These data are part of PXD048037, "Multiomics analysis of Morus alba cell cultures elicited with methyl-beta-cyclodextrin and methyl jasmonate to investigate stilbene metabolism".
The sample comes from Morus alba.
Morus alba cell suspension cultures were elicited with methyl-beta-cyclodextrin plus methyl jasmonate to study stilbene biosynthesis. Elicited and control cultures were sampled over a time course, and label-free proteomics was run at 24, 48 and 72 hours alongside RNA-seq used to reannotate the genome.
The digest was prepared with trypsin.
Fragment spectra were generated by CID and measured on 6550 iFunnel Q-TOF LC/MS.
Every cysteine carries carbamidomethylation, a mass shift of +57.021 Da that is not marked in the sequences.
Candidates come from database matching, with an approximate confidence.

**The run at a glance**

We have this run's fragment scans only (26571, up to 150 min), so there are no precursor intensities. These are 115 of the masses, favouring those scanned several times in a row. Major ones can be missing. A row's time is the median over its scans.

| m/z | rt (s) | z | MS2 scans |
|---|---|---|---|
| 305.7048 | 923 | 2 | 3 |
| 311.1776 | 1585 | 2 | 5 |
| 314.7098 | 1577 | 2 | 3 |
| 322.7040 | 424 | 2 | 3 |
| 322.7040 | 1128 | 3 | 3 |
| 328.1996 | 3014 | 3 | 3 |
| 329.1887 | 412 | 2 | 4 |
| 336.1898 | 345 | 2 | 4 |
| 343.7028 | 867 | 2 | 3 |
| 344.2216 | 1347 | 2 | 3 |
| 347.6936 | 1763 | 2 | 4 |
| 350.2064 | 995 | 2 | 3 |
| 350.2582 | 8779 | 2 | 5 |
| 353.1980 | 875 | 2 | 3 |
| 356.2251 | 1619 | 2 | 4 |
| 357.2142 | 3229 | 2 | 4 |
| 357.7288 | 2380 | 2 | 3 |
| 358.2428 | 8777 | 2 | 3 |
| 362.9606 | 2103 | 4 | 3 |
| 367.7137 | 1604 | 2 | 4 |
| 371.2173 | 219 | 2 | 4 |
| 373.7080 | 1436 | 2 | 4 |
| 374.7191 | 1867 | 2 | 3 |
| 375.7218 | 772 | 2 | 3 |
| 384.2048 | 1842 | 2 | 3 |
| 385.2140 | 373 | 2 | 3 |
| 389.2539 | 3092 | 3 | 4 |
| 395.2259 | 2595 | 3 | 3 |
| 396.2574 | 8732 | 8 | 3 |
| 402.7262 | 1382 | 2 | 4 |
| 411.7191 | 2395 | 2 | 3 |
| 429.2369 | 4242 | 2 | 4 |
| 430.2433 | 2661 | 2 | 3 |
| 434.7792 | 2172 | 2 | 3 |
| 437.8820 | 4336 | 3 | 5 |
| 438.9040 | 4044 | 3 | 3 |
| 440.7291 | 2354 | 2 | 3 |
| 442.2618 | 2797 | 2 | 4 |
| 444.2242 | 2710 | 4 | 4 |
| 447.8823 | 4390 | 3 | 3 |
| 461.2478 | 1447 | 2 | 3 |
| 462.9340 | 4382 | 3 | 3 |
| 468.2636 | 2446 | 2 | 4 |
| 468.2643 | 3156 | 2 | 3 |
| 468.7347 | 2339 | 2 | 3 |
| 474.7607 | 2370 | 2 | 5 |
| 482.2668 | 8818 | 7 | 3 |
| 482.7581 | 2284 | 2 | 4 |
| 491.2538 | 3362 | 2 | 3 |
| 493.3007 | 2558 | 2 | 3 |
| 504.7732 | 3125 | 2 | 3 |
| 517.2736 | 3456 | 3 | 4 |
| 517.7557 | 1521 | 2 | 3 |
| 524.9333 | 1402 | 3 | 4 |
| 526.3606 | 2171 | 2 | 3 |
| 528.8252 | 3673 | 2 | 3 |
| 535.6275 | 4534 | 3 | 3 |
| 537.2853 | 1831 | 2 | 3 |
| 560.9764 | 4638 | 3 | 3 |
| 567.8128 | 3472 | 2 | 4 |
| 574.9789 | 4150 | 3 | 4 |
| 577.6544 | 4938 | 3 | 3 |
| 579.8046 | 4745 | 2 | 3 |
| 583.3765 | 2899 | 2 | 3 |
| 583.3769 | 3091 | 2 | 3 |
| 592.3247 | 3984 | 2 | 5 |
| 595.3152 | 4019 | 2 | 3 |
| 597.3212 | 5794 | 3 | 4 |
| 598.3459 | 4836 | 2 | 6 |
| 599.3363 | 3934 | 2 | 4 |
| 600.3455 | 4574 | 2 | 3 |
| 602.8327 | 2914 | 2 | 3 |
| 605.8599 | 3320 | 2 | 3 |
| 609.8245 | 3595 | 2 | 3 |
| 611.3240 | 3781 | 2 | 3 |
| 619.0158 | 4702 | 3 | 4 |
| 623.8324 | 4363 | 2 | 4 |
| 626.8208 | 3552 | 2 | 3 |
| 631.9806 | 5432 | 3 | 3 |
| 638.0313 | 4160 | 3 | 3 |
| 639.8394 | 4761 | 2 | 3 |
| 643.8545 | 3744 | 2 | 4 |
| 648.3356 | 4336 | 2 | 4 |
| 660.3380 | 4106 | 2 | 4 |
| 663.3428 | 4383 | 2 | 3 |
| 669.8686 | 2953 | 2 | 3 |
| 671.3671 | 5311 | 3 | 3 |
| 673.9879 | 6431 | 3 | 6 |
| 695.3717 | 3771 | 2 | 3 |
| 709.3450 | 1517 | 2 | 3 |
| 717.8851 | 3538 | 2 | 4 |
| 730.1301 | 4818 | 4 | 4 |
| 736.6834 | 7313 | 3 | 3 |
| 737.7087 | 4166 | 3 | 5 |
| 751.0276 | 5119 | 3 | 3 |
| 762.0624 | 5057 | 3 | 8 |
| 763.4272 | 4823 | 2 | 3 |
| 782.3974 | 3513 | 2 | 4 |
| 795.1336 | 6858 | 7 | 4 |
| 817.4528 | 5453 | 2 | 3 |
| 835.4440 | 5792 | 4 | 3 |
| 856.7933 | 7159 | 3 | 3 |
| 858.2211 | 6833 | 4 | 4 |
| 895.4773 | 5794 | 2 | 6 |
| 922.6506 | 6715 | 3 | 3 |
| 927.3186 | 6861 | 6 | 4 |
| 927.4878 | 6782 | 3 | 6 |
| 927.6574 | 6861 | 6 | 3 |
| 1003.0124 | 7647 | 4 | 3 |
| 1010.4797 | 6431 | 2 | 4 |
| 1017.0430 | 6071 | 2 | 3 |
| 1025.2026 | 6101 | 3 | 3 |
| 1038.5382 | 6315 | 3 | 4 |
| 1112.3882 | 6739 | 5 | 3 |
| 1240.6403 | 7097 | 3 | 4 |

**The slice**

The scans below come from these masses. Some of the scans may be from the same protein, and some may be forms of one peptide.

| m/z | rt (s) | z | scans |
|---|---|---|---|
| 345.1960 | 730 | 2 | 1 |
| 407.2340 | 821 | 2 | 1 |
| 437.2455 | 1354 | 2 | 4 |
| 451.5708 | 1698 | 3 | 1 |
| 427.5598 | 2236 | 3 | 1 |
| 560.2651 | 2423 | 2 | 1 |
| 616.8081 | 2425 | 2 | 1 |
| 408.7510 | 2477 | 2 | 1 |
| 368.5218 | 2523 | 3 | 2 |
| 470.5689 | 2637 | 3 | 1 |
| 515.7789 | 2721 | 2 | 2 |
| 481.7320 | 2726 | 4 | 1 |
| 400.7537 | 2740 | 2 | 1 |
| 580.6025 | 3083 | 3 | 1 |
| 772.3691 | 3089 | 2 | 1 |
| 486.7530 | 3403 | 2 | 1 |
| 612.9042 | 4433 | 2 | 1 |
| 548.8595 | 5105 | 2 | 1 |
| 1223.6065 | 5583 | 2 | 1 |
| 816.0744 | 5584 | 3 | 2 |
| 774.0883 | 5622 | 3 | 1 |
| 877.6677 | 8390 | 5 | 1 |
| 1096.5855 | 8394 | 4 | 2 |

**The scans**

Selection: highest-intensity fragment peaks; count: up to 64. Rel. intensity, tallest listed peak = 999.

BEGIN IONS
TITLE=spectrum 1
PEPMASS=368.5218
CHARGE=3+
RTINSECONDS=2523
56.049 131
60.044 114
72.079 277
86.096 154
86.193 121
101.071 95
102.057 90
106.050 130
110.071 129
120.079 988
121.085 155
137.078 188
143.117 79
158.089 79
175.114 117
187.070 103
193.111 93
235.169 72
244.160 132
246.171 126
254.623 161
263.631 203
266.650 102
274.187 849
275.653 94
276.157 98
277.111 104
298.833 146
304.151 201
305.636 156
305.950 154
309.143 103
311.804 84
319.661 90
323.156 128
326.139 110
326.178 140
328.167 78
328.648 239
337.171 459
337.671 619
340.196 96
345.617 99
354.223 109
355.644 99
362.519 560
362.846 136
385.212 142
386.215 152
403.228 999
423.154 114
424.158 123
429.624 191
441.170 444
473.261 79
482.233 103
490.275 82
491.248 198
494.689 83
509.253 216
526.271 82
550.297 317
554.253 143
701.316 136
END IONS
Peaks accounted for: 60.044: a(1), 72.079: V immonium, 86.096: L/I immonium, 110.071: H immonium, 120.079: F immonium, 193.111: y(3)-H2O++, 266.650: y(4)-H2O++, 274.187: y(2), 275.653: y(4)++, 362.519: parent-H2O+++, 362.846: parent-NH3+++, 385.212: y(3)-H2O, 403.228: y(3), 423.154: b(4)-H2O, 441.170: b(4), 550.297: y(4), 554.253: b(5), 701.316: b(6)
Sequence: STHDLFEVR
Reliability: firm

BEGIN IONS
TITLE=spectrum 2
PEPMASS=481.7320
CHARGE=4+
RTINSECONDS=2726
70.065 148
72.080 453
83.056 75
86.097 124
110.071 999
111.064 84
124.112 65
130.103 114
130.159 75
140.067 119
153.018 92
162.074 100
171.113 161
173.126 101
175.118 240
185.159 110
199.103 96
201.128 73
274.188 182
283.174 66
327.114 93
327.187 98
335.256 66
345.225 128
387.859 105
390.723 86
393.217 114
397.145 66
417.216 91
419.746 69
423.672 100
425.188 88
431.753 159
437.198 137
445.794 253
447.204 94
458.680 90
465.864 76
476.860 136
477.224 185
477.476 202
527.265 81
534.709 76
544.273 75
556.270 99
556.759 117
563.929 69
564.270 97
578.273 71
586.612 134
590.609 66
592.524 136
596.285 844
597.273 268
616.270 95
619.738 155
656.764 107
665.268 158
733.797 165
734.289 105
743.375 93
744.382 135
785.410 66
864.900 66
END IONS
Peaks accounted for: -
Sequence: none found

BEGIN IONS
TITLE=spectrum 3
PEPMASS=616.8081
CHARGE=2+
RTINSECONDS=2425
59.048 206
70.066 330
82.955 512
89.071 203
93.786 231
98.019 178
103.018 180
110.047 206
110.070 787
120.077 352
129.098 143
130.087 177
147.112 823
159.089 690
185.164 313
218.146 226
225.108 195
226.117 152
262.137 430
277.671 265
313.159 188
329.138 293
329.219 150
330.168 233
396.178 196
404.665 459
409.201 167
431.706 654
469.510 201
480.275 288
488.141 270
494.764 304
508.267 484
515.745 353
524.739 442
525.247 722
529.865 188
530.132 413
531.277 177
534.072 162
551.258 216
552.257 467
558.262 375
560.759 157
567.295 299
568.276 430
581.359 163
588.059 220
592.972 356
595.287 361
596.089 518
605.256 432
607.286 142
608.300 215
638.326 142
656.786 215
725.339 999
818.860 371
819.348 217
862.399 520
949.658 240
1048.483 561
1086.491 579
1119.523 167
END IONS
Peaks accounted for: 110.070: H immonium, 120.077: F immonium, 130.087: y(1)-NH3, 147.112: y(1), 159.089: W immonium, 262.137: y(2), 409.201: y(3), 431.706: y(8)++, 508.267: b(4), 515.745: y(9)-H2O++, 524.739: y(9)++, 551.258: y(10)-H2O++, 595.287: b(5), 608.300: parent-NH3++, 638.326: y(6), 725.339: y(7), 862.399: y(8), 1048.483: y(9), 1086.491: b(10), 1119.523: y(10)
Sequence: LAWHSAGTFDK
Reliability: firm

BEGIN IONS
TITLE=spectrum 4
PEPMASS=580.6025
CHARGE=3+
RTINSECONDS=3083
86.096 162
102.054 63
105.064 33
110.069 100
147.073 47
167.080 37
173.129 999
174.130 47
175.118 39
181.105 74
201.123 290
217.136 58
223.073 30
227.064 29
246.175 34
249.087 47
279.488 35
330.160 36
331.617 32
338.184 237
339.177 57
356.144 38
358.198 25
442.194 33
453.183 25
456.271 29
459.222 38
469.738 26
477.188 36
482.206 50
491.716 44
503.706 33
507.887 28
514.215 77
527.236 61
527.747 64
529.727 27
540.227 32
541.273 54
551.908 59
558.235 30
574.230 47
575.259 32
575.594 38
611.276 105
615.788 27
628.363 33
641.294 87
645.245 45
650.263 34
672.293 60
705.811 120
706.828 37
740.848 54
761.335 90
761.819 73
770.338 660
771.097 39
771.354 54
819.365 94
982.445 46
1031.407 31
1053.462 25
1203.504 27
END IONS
Peaks accounted for: 86.096: L/I immonium, 102.054: E immonium, 110.069: H immonium, 173.129: a(2), 175.118: y(1), 201.123: b(2), 330.160: b(3), 338.184: y(2), 491.716: y(8)++, 527.236: y(9)++, 574.230: b(5), 575.259: y(10)-NH3++, 611.276: y(5), 615.788: b(11)++, 641.294: y(11)++, 705.811: y(12)++, 761.335: y(13)-H2O++, 761.819: y(13)-NH3++, 770.338: y(13)++, 819.365: y(7), 982.445: y(8), 1053.462: y(9)
Sequence: SIEEDIAYHATGDYR
Reliability: firm

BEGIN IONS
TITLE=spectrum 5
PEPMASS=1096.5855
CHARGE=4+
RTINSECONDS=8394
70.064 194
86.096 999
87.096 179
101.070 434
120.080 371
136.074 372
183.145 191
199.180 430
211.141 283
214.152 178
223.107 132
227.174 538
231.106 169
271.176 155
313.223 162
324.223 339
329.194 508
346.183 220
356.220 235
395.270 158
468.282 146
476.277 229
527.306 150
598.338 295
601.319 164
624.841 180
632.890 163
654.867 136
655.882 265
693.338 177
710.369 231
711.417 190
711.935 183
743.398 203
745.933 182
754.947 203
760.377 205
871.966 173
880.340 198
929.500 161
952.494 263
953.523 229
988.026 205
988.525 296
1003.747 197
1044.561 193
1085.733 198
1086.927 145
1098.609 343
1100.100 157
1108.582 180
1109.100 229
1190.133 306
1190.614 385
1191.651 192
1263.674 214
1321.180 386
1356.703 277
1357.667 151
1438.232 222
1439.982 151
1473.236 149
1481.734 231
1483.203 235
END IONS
Peaks accounted for: 70.064: P immonium, 86.096: L/I immonium, 101.070: Q immonium, 120.080: F immonium, 136.074: Y immonium, 199.180: a(2), 211.141: internal-PI, 227.174: b(2), 329.194: y(3), 356.220: b(3), 468.282: internal-EPIK, 476.277: b(8)++, 598.338: b(10)++, 693.338: y(6)-NH3, 710.369: y(6), 711.417: b(12)++, 745.933: b(13)-H2O++, 754.947: b(13)++, 929.500: b(16)++, 952.494: y(19)++, 988.026: y(20)++, 988.525: y(20)++ M+1, 1044.561: y(21)++, 1098.609: b(9), 1100.100: y(22)-NH3++, 1108.582: y(22)++, 1190.133: y(23)++, 1263.674: y(24)++, 1321.180: y(25)++, 1356.703: y(26)++, 1438.232: y(27)++, 1473.236: y(28)-NH3++, 1481.734: y(28)++
Sequence: LLEPIKEQFPIISYADFYQLAGVVAVEVTGGPEVPFHPGR
Reliability: good

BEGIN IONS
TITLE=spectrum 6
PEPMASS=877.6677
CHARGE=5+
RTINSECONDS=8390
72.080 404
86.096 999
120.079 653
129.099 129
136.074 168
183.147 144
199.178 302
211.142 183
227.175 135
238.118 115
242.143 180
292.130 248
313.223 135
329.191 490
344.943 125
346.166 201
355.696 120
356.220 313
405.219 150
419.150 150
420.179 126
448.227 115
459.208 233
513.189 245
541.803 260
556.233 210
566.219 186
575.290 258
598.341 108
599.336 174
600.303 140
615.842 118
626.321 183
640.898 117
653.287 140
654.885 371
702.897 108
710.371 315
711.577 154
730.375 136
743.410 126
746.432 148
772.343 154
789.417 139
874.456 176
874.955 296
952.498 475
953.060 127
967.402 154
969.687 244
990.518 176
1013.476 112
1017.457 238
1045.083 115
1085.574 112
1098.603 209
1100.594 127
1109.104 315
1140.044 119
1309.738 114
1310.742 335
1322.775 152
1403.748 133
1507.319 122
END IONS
Peaks accounted for: 72.080: V immonium, 86.096: L/I immonium, 120.079: F immonium, 136.074: Y immonium, 183.147: internal-PI-CO, 199.178: a(2), 211.142: internal-PI, 227.175: b(2), 292.130: internal-YQ, 329.191: y(3), 355.696: y(6)++, 356.220: b(3), 405.219: y(7)++, 575.290: y(11)++, 598.341: b(10)++, 654.885: b(11)++, 702.897: b(12)-NH3++, 710.371: y(6), 743.410: internal-PIKEQF, 746.432: b(13)-NH3++, 789.417: y(15)++, 874.456: y(17)++, 874.955: y(17)++ M+1, 952.498: y(19)++, 1098.603: b(9), 1403.748: b(25)++
Sequence: LLEPIKEQFPIISYADFYQLAGVVAVEVTGGPEVPFHPGR selected as M+1
Reliability: good

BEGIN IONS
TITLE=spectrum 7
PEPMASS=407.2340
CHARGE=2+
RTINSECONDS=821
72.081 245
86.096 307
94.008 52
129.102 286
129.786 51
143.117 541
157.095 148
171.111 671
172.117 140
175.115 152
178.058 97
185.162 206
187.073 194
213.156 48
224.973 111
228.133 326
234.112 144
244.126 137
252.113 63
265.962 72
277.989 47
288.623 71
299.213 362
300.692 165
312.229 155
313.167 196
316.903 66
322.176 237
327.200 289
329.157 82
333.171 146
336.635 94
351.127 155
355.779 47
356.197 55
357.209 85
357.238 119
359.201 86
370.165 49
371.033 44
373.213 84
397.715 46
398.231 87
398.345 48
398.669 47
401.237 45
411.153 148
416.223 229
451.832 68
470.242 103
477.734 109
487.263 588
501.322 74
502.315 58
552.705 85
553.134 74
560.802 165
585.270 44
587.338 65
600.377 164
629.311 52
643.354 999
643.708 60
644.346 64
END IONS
Peaks accounted for: 72.081: V immonium, 129.102: internal-VG-CO, 143.117: a(2), 157.095: internal-VG, 171.111: b(2), 228.133: b(3), 322.176: y(7)++, 327.200: b(4), 359.201: y(3), 416.223: y(4), 487.263: y(5), 643.354: y(7)
Sequence: AVGVAGSPR
Reliability: good

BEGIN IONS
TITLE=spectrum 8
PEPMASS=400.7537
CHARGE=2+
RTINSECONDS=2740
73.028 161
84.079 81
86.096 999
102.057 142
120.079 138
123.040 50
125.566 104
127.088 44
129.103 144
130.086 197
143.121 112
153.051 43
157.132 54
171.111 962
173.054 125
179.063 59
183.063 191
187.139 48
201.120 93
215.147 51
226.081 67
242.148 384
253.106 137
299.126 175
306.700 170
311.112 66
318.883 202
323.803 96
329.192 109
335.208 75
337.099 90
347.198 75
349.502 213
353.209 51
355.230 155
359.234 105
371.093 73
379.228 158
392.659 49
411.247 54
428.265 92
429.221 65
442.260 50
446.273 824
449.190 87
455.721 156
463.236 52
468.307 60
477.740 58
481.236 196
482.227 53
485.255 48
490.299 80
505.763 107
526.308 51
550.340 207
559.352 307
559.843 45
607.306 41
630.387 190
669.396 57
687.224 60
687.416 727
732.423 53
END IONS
Peaks accounted for: 86.096: L/I immonium, 171.111: b(2), 201.120: internal-LS, 242.148: b(3), 335.208: y(7)-H2O++, 355.230: b(4), 359.234: y(3), 428.265: y(4)-H2O, 442.260: b(5), 446.273: y(4), 559.352: y(5), 630.387: y(6), 669.396: y(7)-H2O, 687.416: y(7)
Sequence: LGALSLAR
Reliability: firm

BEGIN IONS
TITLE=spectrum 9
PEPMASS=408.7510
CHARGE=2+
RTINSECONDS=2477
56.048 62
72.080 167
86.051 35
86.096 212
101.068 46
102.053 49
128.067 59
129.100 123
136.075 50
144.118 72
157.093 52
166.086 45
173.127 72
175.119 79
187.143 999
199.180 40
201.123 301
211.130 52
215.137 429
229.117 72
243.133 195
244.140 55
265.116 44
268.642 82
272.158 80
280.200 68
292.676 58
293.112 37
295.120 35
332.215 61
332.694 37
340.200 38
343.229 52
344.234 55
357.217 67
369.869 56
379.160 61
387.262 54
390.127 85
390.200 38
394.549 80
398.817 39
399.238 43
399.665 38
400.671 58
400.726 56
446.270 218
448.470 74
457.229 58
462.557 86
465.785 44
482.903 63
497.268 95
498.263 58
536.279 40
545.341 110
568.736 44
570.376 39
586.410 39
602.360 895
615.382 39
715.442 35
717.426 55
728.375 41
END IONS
Peaks accounted for: 86.096: L/I immonium, 173.127: internal-LS-CO, 175.119: y(1), 187.143: a(2), 201.123: internal-LS, 215.137: b(2), 292.676: y(5)-H2O++, 602.360: y(5), 715.442: y(6)
Sequence: TILSNLR
Reliability: speculative
Alternatives: TIILSNR (speculative); TGLKEIR (speculative); TLGTK(fo)LR (speculative)

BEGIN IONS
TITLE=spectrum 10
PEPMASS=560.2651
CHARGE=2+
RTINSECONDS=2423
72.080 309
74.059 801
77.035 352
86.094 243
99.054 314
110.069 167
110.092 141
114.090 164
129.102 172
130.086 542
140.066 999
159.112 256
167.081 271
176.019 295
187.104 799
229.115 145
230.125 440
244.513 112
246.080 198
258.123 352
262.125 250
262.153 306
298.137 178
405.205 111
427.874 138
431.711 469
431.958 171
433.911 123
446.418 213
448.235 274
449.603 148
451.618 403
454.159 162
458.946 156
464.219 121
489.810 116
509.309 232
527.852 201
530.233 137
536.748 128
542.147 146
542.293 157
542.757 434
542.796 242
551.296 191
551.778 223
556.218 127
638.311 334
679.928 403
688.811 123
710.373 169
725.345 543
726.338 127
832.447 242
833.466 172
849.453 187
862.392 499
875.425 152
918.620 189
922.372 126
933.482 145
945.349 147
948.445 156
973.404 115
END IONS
Against scan 3, the neutral mass is about 113.09 Da lighter. Recurring here: that scan's y(6), y(7), y(8) and y(8)++. Shifted by that mass: scan 3's b(10) to 973.404 (b(9) here).
Peaks accounted for: 74.059: T immonium, 110.069: H immonium, 129.102: y(1)-H2O, 130.086: y(1)-NH3, 230.125: a(2), 258.123: b(2), 431.711: y(8)++, 638.311: y(6), 725.345: y(7), 862.392: y(8), 973.404: b(9)
Sequence: AWHSAGTFDK
Reliability: fair

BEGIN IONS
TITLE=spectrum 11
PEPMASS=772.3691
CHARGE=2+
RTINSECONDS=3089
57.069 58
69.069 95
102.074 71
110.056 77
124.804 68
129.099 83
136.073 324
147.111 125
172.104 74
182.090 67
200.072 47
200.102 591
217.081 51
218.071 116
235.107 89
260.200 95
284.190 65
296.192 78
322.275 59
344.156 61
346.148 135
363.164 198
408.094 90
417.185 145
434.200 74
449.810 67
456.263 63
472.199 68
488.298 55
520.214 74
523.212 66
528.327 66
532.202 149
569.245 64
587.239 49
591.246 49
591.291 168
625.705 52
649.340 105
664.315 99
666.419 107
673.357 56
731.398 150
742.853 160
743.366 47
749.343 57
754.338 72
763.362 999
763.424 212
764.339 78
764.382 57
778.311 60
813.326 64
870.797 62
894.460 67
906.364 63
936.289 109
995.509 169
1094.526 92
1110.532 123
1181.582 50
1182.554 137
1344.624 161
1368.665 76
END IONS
Peaks accounted for: 136.073: Y immonium, 147.111: y(1), 182.090: b(2)-H2O, 200.102: b(2), 217.081: internal-DT, 235.107: internal-AY, 260.200: y(2), 363.164: b(3), 417.185: b(4)-NH3, 434.200: b(4), 532.202: b(5)-NH3, 591.291: y(10)++, 664.315: y(11)-NH3++, 731.398: y(6), 763.362: parent-H2O++, 813.326: b(7), 894.460: y(7), 995.509: y(8), 1110.532: y(9), 1181.582: y(10), 1344.624: y(11)
Sequence: QAYADTYNEDLLK
Reliability: firm

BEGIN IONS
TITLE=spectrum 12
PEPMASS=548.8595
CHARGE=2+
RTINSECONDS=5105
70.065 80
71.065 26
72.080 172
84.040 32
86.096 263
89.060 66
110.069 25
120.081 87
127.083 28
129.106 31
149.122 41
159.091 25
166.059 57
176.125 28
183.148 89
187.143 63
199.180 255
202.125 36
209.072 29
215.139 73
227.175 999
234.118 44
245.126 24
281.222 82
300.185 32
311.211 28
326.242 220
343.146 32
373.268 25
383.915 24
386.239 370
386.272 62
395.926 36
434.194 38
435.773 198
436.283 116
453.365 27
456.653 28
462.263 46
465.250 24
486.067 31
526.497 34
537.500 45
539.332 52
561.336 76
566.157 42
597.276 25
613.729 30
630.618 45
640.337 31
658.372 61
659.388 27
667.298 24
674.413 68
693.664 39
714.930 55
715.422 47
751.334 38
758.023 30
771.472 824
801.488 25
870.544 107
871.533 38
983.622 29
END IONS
Peaks accounted for: 70.065: P immonium, 72.080: V immonium, 86.096: L/I immonium, 199.180: a(2), 227.175: b(2), 326.242: b(3), 386.239: y(7)++, 435.773: y(8)++, 462.263: y(4), 561.336: y(5), 674.413: y(6), 771.472: y(7), 870.544: y(8), 983.622: y(9)
Sequence: LLVPLVSSLR
Reliability: firm

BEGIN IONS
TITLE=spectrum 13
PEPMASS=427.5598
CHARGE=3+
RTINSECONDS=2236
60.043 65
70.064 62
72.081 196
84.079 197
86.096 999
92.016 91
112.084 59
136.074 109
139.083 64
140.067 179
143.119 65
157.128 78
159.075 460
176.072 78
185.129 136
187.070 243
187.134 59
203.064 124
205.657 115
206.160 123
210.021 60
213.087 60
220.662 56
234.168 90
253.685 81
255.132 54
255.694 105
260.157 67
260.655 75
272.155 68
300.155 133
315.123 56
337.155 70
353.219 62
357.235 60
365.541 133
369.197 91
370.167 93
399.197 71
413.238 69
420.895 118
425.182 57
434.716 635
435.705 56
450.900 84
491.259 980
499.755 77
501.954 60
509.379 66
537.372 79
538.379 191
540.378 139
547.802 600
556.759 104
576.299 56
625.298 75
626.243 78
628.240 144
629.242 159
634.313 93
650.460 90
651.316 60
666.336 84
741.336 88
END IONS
Peaks accounted for: 60.043: S immonium, 86.096: L/I immonium, 136.074: Y immonium, 159.075: a(2), 185.129: internal-AL, 187.070: b(2), 260.157: y(4)++, 300.155: b(3), 399.197: y(6)++, 413.238: b(4), 434.716: y(7)++, 491.259: y(8)++, 547.802: y(9)++
Sequence: DALLAYDSTRR
Reliability: firm

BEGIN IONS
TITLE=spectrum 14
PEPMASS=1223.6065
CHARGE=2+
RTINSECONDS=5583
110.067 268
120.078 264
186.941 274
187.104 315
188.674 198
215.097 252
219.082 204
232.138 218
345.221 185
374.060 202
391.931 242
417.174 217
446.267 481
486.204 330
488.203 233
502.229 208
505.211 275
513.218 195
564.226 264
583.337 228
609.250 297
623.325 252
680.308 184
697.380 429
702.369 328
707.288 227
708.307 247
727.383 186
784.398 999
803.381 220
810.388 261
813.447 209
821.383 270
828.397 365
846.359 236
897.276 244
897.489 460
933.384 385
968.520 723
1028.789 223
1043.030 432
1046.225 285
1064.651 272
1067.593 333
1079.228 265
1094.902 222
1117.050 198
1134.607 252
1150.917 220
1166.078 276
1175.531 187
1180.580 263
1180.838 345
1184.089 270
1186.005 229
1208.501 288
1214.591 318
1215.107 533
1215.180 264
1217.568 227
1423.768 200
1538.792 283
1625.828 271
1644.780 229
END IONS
Peaks accounted for: 120.078: F immonium, 187.104: a(2), 232.138: y(2), 345.221: y(3), 446.267: y(4), 502.229: b(5)-H2O, 583.337: y(5), 623.325: y(6)-NH3, 680.308: a(7), 697.380: y(7), 708.307: b(7), 784.398: y(8), 803.381: b(8)-H2O, 821.383: b(8), 897.489: y(9), 968.520: y(10), 1043.030: y(21)++, 1067.593: y(11), 1166.078: y(23)++, 1214.591: parent-H2O++, 1215.107: parent-NH3++, 1423.768: y(14), 1538.792: y(15), 1625.828: y(16), 1644.780: b(16)-H2O
Sequence: DVFGTMGLSDQDIVALSGGHTLGR
Reliability: firm

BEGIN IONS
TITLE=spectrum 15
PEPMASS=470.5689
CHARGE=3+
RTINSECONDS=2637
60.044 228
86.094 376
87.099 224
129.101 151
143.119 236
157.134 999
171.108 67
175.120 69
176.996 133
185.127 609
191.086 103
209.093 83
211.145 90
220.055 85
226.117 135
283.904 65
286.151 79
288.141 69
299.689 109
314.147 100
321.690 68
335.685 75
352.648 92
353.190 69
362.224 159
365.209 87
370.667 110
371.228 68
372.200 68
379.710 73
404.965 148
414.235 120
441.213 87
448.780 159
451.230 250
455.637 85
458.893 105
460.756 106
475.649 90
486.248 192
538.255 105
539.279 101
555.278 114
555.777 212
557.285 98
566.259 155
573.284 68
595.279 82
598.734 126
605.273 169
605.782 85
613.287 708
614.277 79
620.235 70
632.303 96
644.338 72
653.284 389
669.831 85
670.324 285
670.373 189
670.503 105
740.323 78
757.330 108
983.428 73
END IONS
Peaks accounted for: 60.044: S immonium, 86.094: L/I immonium, 157.134: a(2), 175.120: y(1), 185.127: b(2), 226.117: y(3)++, 286.151: y(2)-H2O, 370.667: y(6)++, 371.228: internal-KEL, 451.230: y(3), 539.279: b(5)-H2O, 555.777: y(9)++, 557.285: b(5), 566.259: y(4), 613.287: y(10)++, 653.284: y(5), 669.831: y(11)++, 670.373: b(6), 740.323: y(6)
Sequence: ALDKELSSDFER
Reliability: firm

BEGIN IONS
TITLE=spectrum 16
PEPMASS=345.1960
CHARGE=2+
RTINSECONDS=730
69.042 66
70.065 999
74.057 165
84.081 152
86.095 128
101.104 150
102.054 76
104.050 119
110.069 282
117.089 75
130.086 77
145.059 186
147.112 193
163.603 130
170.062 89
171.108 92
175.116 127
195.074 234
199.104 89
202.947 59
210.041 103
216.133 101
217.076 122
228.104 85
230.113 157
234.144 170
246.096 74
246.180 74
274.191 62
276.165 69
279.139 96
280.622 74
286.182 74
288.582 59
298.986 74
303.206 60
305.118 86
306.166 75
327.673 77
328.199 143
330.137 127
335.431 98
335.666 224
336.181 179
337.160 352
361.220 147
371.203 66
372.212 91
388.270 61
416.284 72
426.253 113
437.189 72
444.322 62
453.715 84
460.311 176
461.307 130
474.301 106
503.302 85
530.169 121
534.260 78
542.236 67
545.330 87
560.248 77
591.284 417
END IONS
Peaks accounted for: 84.081: K-NH3 immonium, 86.095: L/I immonium, 102.054: E immonium, 130.086: y(1)-NH3, 145.059: b(2), 147.112: y(1), 246.180: y(2), 286.182: y(3)-NH3, 303.206: y(3), 336.181: parent-H2O++, 416.284: y(4), 545.330: y(5)
Sequence: GSEIGVK
Reliability: fair

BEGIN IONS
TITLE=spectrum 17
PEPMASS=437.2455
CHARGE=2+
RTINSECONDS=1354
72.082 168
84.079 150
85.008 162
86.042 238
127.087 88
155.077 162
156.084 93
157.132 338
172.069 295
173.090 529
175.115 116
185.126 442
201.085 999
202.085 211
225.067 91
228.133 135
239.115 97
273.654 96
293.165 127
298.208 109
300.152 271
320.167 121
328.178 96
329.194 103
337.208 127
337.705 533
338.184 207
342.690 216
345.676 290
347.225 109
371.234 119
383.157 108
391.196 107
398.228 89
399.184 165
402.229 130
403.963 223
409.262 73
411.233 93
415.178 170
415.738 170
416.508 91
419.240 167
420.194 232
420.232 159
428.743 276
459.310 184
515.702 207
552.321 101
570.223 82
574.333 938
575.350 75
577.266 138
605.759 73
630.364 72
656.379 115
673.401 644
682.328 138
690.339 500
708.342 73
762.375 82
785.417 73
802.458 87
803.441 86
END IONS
Peaks accounted for: 72.082: V immonium, 173.090: a(2), 201.085: b(2), 300.152: b(3), 329.194: y(2)-NH3, 337.208: y(5)++, 415.178: b(4), 459.310: y(3), 574.333: y(4), 656.379: y(5)-NH3, 673.401: y(5), 682.328: b(6)-NH3, 785.417: y(6)-NH3, 802.458: y(6)
Sequence: AEVDLK(carb)R
Reliability: good

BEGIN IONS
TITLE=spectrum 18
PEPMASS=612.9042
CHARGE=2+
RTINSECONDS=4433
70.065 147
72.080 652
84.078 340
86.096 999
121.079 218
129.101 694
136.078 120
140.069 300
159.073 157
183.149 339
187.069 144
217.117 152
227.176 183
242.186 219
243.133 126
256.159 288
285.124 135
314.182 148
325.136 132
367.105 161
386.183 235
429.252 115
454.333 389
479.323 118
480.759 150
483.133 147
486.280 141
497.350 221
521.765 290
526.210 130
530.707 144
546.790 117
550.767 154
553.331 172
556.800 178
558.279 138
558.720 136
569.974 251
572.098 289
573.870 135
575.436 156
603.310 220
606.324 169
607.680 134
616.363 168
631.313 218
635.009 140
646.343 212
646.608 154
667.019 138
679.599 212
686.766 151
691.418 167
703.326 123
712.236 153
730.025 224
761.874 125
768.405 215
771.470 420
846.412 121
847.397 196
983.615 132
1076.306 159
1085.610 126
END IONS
Relative to scan 12, the neutral mass is about 128.09 Da heavier. Shared peaks include that scan's y(7) and y(9). Moved by the same mass: that scan's b(3) to 454.333 (b(4) here).
Peaks accounted for: 70.065: P immonium, 72.080: V immonium, 86.096: L/I immonium, 242.186: b(2), 454.333: b(4), 771.470: y(7), 983.615: y(9)
Sequence: KLLVPLVSSLR
Reliability: tentative

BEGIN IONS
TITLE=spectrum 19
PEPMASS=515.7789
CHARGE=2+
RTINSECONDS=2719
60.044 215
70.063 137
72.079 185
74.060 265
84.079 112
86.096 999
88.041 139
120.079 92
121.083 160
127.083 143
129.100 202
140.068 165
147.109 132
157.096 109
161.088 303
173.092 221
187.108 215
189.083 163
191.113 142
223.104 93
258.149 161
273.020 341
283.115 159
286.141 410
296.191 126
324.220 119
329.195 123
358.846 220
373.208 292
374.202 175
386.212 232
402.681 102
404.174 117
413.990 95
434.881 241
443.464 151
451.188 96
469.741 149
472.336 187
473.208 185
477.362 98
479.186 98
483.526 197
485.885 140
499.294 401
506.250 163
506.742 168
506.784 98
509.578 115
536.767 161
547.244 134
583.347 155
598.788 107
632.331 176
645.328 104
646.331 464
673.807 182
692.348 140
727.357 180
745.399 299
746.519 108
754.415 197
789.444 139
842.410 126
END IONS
Peaks accounted for: 70.063: P immonium, 72.079: V immonium, 86.096: L/I immonium, 88.041: a(1), 258.149: a(3), 286.141: b(3), 329.195: y(3), 373.208: y(7)++, 386.212: y(4), 499.294: y(5), 645.328: b(6), 646.331: y(6), 745.399: y(7)
Sequence: DGIVM(ox)LGGPR
Reliability: good

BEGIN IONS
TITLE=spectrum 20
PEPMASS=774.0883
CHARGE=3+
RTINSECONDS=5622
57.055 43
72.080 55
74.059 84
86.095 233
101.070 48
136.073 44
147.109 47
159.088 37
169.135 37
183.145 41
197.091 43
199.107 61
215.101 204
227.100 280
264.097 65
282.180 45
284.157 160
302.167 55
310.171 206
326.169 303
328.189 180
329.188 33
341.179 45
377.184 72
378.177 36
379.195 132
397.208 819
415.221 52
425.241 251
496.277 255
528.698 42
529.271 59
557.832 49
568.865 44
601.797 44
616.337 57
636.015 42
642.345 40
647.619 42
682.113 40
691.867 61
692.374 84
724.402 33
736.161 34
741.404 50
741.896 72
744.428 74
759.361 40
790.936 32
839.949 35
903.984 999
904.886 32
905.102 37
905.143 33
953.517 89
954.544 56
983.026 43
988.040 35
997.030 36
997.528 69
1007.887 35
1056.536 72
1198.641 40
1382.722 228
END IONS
Peaks accounted for: 72.080: V immonium, 74.059: y(1)++, 86.095: L/I immonium, 101.070: Q immonium, 197.091: b(2)-H2O, 199.107: internal-PE-CO, 215.101: b(2), 227.100: internal-PE, 310.171: b(3)-H2O, 326.169: internal-VPE, 328.189: b(3), 397.208: b(4)-H2O, 415.221: b(4), 425.241: internal-VPEV, 496.277: b(5)-H2O, 691.867: y(12)++, 692.374: y(12)++ M+1, 741.404: y(13)++, 744.428: y(6), 790.936: y(14)++, 903.984: y(16)++, 953.517: y(17)++, 988.040: y(18)-H2O++, 997.030: y(18)++, 997.528: y(18)++ M+1, 1198.641: y(10), 1382.722: y(12)
Sequence: (ac)-ATLSVPEVVPSPLEDAEQLRK
Reliability: firm

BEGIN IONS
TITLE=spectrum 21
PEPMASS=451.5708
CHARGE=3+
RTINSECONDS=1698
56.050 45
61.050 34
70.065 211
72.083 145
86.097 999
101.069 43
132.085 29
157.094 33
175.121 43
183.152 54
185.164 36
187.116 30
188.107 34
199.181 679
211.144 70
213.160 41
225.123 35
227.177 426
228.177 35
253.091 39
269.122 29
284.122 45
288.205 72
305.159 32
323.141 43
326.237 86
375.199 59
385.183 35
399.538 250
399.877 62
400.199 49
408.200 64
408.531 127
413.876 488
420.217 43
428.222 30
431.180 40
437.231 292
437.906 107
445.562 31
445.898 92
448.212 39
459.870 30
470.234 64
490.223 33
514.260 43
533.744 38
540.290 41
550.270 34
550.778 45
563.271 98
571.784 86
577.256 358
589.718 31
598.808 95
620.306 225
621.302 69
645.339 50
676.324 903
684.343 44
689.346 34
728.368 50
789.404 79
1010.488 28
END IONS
Peaks accounted for: 70.065: P immonium, 86.097: L/I immonium, 175.121: y(1), 183.152: a(2), 211.144: b(2), 284.122: internal-PDA, 288.205: y(2), 305.159: y(5)-H2O++, 413.876: y(11)+++, 428.222: y(7)++, 445.562: parent-H2O+++, 445.898: parent-NH3+++, 470.234: y(8)-NH3++, 514.260: y(9)++, 540.290: y(4), 563.271: y(10)-NH3++, 571.784: y(10)++, 620.306: y(11)++, 684.343: y(6), 1010.488: y(9)-NH3
Sequence: LPDATK(carb)GSDHLR
Reliability: fair

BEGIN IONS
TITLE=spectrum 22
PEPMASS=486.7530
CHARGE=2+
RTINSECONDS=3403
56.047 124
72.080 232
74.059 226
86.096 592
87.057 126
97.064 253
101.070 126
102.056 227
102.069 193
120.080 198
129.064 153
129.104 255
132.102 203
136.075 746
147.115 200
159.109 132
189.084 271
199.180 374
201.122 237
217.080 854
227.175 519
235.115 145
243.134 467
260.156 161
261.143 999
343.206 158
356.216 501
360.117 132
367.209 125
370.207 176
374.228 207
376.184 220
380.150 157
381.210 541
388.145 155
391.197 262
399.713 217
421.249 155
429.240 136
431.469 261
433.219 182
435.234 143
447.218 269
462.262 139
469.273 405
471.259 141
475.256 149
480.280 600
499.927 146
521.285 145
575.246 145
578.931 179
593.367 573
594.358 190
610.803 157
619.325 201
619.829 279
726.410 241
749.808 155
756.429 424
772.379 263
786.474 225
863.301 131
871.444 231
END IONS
Peaks accounted for: 72.080: V immonium, 74.059: a(1), 86.096: L/I immonium, 120.080: F immonium, 129.104: y(1)-H2O, 136.075: Y immonium, 147.115: y(1), 189.084: a(2), 217.080: b(2), 370.207: y(6)-NH3++, 380.150: b(3), 381.210: y(3), 462.262: y(4)-H2O, 480.280: y(4), 593.367: y(5), 756.429: y(6), 871.444: y(7)
Sequence: TDYLVSFK
Reliability: firm

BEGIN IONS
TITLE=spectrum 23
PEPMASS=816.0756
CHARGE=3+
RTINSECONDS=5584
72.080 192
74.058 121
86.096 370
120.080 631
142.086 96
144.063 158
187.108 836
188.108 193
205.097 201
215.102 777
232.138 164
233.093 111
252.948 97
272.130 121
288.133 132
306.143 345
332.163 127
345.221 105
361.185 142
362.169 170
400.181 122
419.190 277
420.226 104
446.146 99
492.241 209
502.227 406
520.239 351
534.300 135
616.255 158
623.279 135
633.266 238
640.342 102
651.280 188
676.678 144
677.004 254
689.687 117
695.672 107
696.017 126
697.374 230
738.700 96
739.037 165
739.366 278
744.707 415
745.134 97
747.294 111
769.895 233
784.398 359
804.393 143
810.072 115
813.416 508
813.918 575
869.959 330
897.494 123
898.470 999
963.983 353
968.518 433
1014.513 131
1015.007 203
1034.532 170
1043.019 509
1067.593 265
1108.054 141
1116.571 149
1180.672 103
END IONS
The same neutral mass as scan 14, in a different charge state and at about the same time. The peaks in common include scan 14's y(2), y(3), y(7), y(8), y(9), y(10), y(11) and y(21)++.
Peaks accounted for: 72.080: V immonium, 86.096: L/I immonium, 120.080: F immonium, 187.108: a(2), 205.097: internal-FG, 215.102: b(2), 232.138: y(2), 233.093: internal-TM, 288.133: internal-FGT-H2O, 306.143: internal-FGT, 345.221: y(3), 362.169: b(3), 419.190: b(4), 492.241: a(5), 502.227: b(5)-H2O, 520.239: b(5), 534.300: y(11)++, 633.266: b(6)-H2O, 640.342: y(6), 651.280: b(6), 697.374: y(7), 744.707: y(22)+++, 769.895: y(15)++, 784.398: y(8), 810.072: parent-H2O+++, 813.416: y(16)++, 813.918: y(16)++ M+1, 869.959: y(17)++, 897.494: y(9), 898.470: y(18)++, 963.983: y(19)++, 968.518: y(10), 1014.513: y(20)++, 1015.007: y(20)++ M+1, 1043.019: y(21)++, 1067.593: y(11), 1108.054: b(22)++, 1116.571: y(22)++, 1180.672: y(12)
Sequence: DVFGTMGLSDQDIVALSGGHTLGR
Reliability: firm

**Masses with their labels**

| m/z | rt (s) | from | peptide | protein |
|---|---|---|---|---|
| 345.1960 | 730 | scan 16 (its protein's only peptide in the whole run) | GSEIGVK (uncertain) | RNA-binding motif protein, X chromosome (W9QQI7), if the peptide is right (rests on one peptide) |
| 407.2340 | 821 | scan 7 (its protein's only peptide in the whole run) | AVGVAGSPR | Anthocyanin 5-aromatic acyltransferase (W9QIR3) (rests on one peptide) |
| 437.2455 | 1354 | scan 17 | AEVDLK(carb)R | Annexin (W9QYY2) |
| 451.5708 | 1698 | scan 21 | LPDATK(carb)GSDHLR (uncertain) | APX, if the peptide is right |
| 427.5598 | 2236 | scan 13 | DALLAYDSTRR | Annexin (W9QYY2) |
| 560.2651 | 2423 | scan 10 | AWHSAGTFDK (uncertain) | APX, if the peptide is right |
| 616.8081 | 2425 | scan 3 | LAWHSAGTFDK | APX |
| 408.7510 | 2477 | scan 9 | TILSNLR (only a guess) | - |
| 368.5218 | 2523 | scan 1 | STHDLFEVR | Annexin (W9QYY2) |
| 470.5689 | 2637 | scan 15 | ALDKELSSDFER | Annexin (W9QYY2) |
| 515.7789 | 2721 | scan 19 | DGIVM(ox)LGGPR | Peroxidase (W9SLL6) |
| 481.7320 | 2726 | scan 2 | unknown | - |
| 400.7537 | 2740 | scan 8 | LGALSLAR | DNA-damage-repair/toleration protein (W9SHL7) |
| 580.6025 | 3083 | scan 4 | SIEEDIAYHATGDYR | Annexin (W9QYY2) |
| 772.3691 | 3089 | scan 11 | QAYADTYNEDLLK | Annexin (W9QYY2) |
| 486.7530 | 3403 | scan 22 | TDYLVSFK | DNA-damage-repair/toleration protein (W9SHL7) |
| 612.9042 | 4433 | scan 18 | KLLVPLVSSLR (uncertain) | Annexin (W9QYY2), if the peptide is right |
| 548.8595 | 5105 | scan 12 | LLVPLVSSLR | Annexin (W9QYY2) |
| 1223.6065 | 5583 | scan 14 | DVFGTMGLSDQDIVALSGGHTLGR | APX |
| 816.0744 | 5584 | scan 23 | DVFGTMGLSDQDIVALSGGHTLGR | APX |
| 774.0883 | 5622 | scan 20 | (ac)-ATLSVPEVVPSPLEDAEQLRK | Annexin (W9QYY2) |
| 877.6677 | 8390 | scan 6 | LLEPIKEQFPIISYADFYQLAGVVAVEVTGGPEVPFHPGR selected as M+1 | APX |
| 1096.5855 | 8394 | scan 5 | LLEPIKEQFPIISYADFYQLAGVVAVEVTGGPEVPFHPGR | APX |

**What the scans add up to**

- Scans 1, 4, 11, 12, 13, 15, 17 and 20: 8 peptides of Annexin (L484_022108, W9QYY2, Morus notabilis). These scans cover residues 2-22, 51-75, 88-98, 114-122, 132-146, 148-157 and 272-278 of its 316 residues. Scan 18 may belong here too.
- Scans 3, 5, 6, 14 and 23: 3 peptides of L-ascorbate peroxidase (APX, A0A2P1EDR3, Morus alba). These scans cover residues 39-49, 80-119 and 143-166 of its 249 residues. Scans 10 and 21 may belong here too.
- Scans 8 and 22: 2 peptides of DNA-damage-repair/toleration protein (L484_012628, W9SHL7, Morus notabilis). These scans cover residues 159-166 and 397-404 of its 490 residues.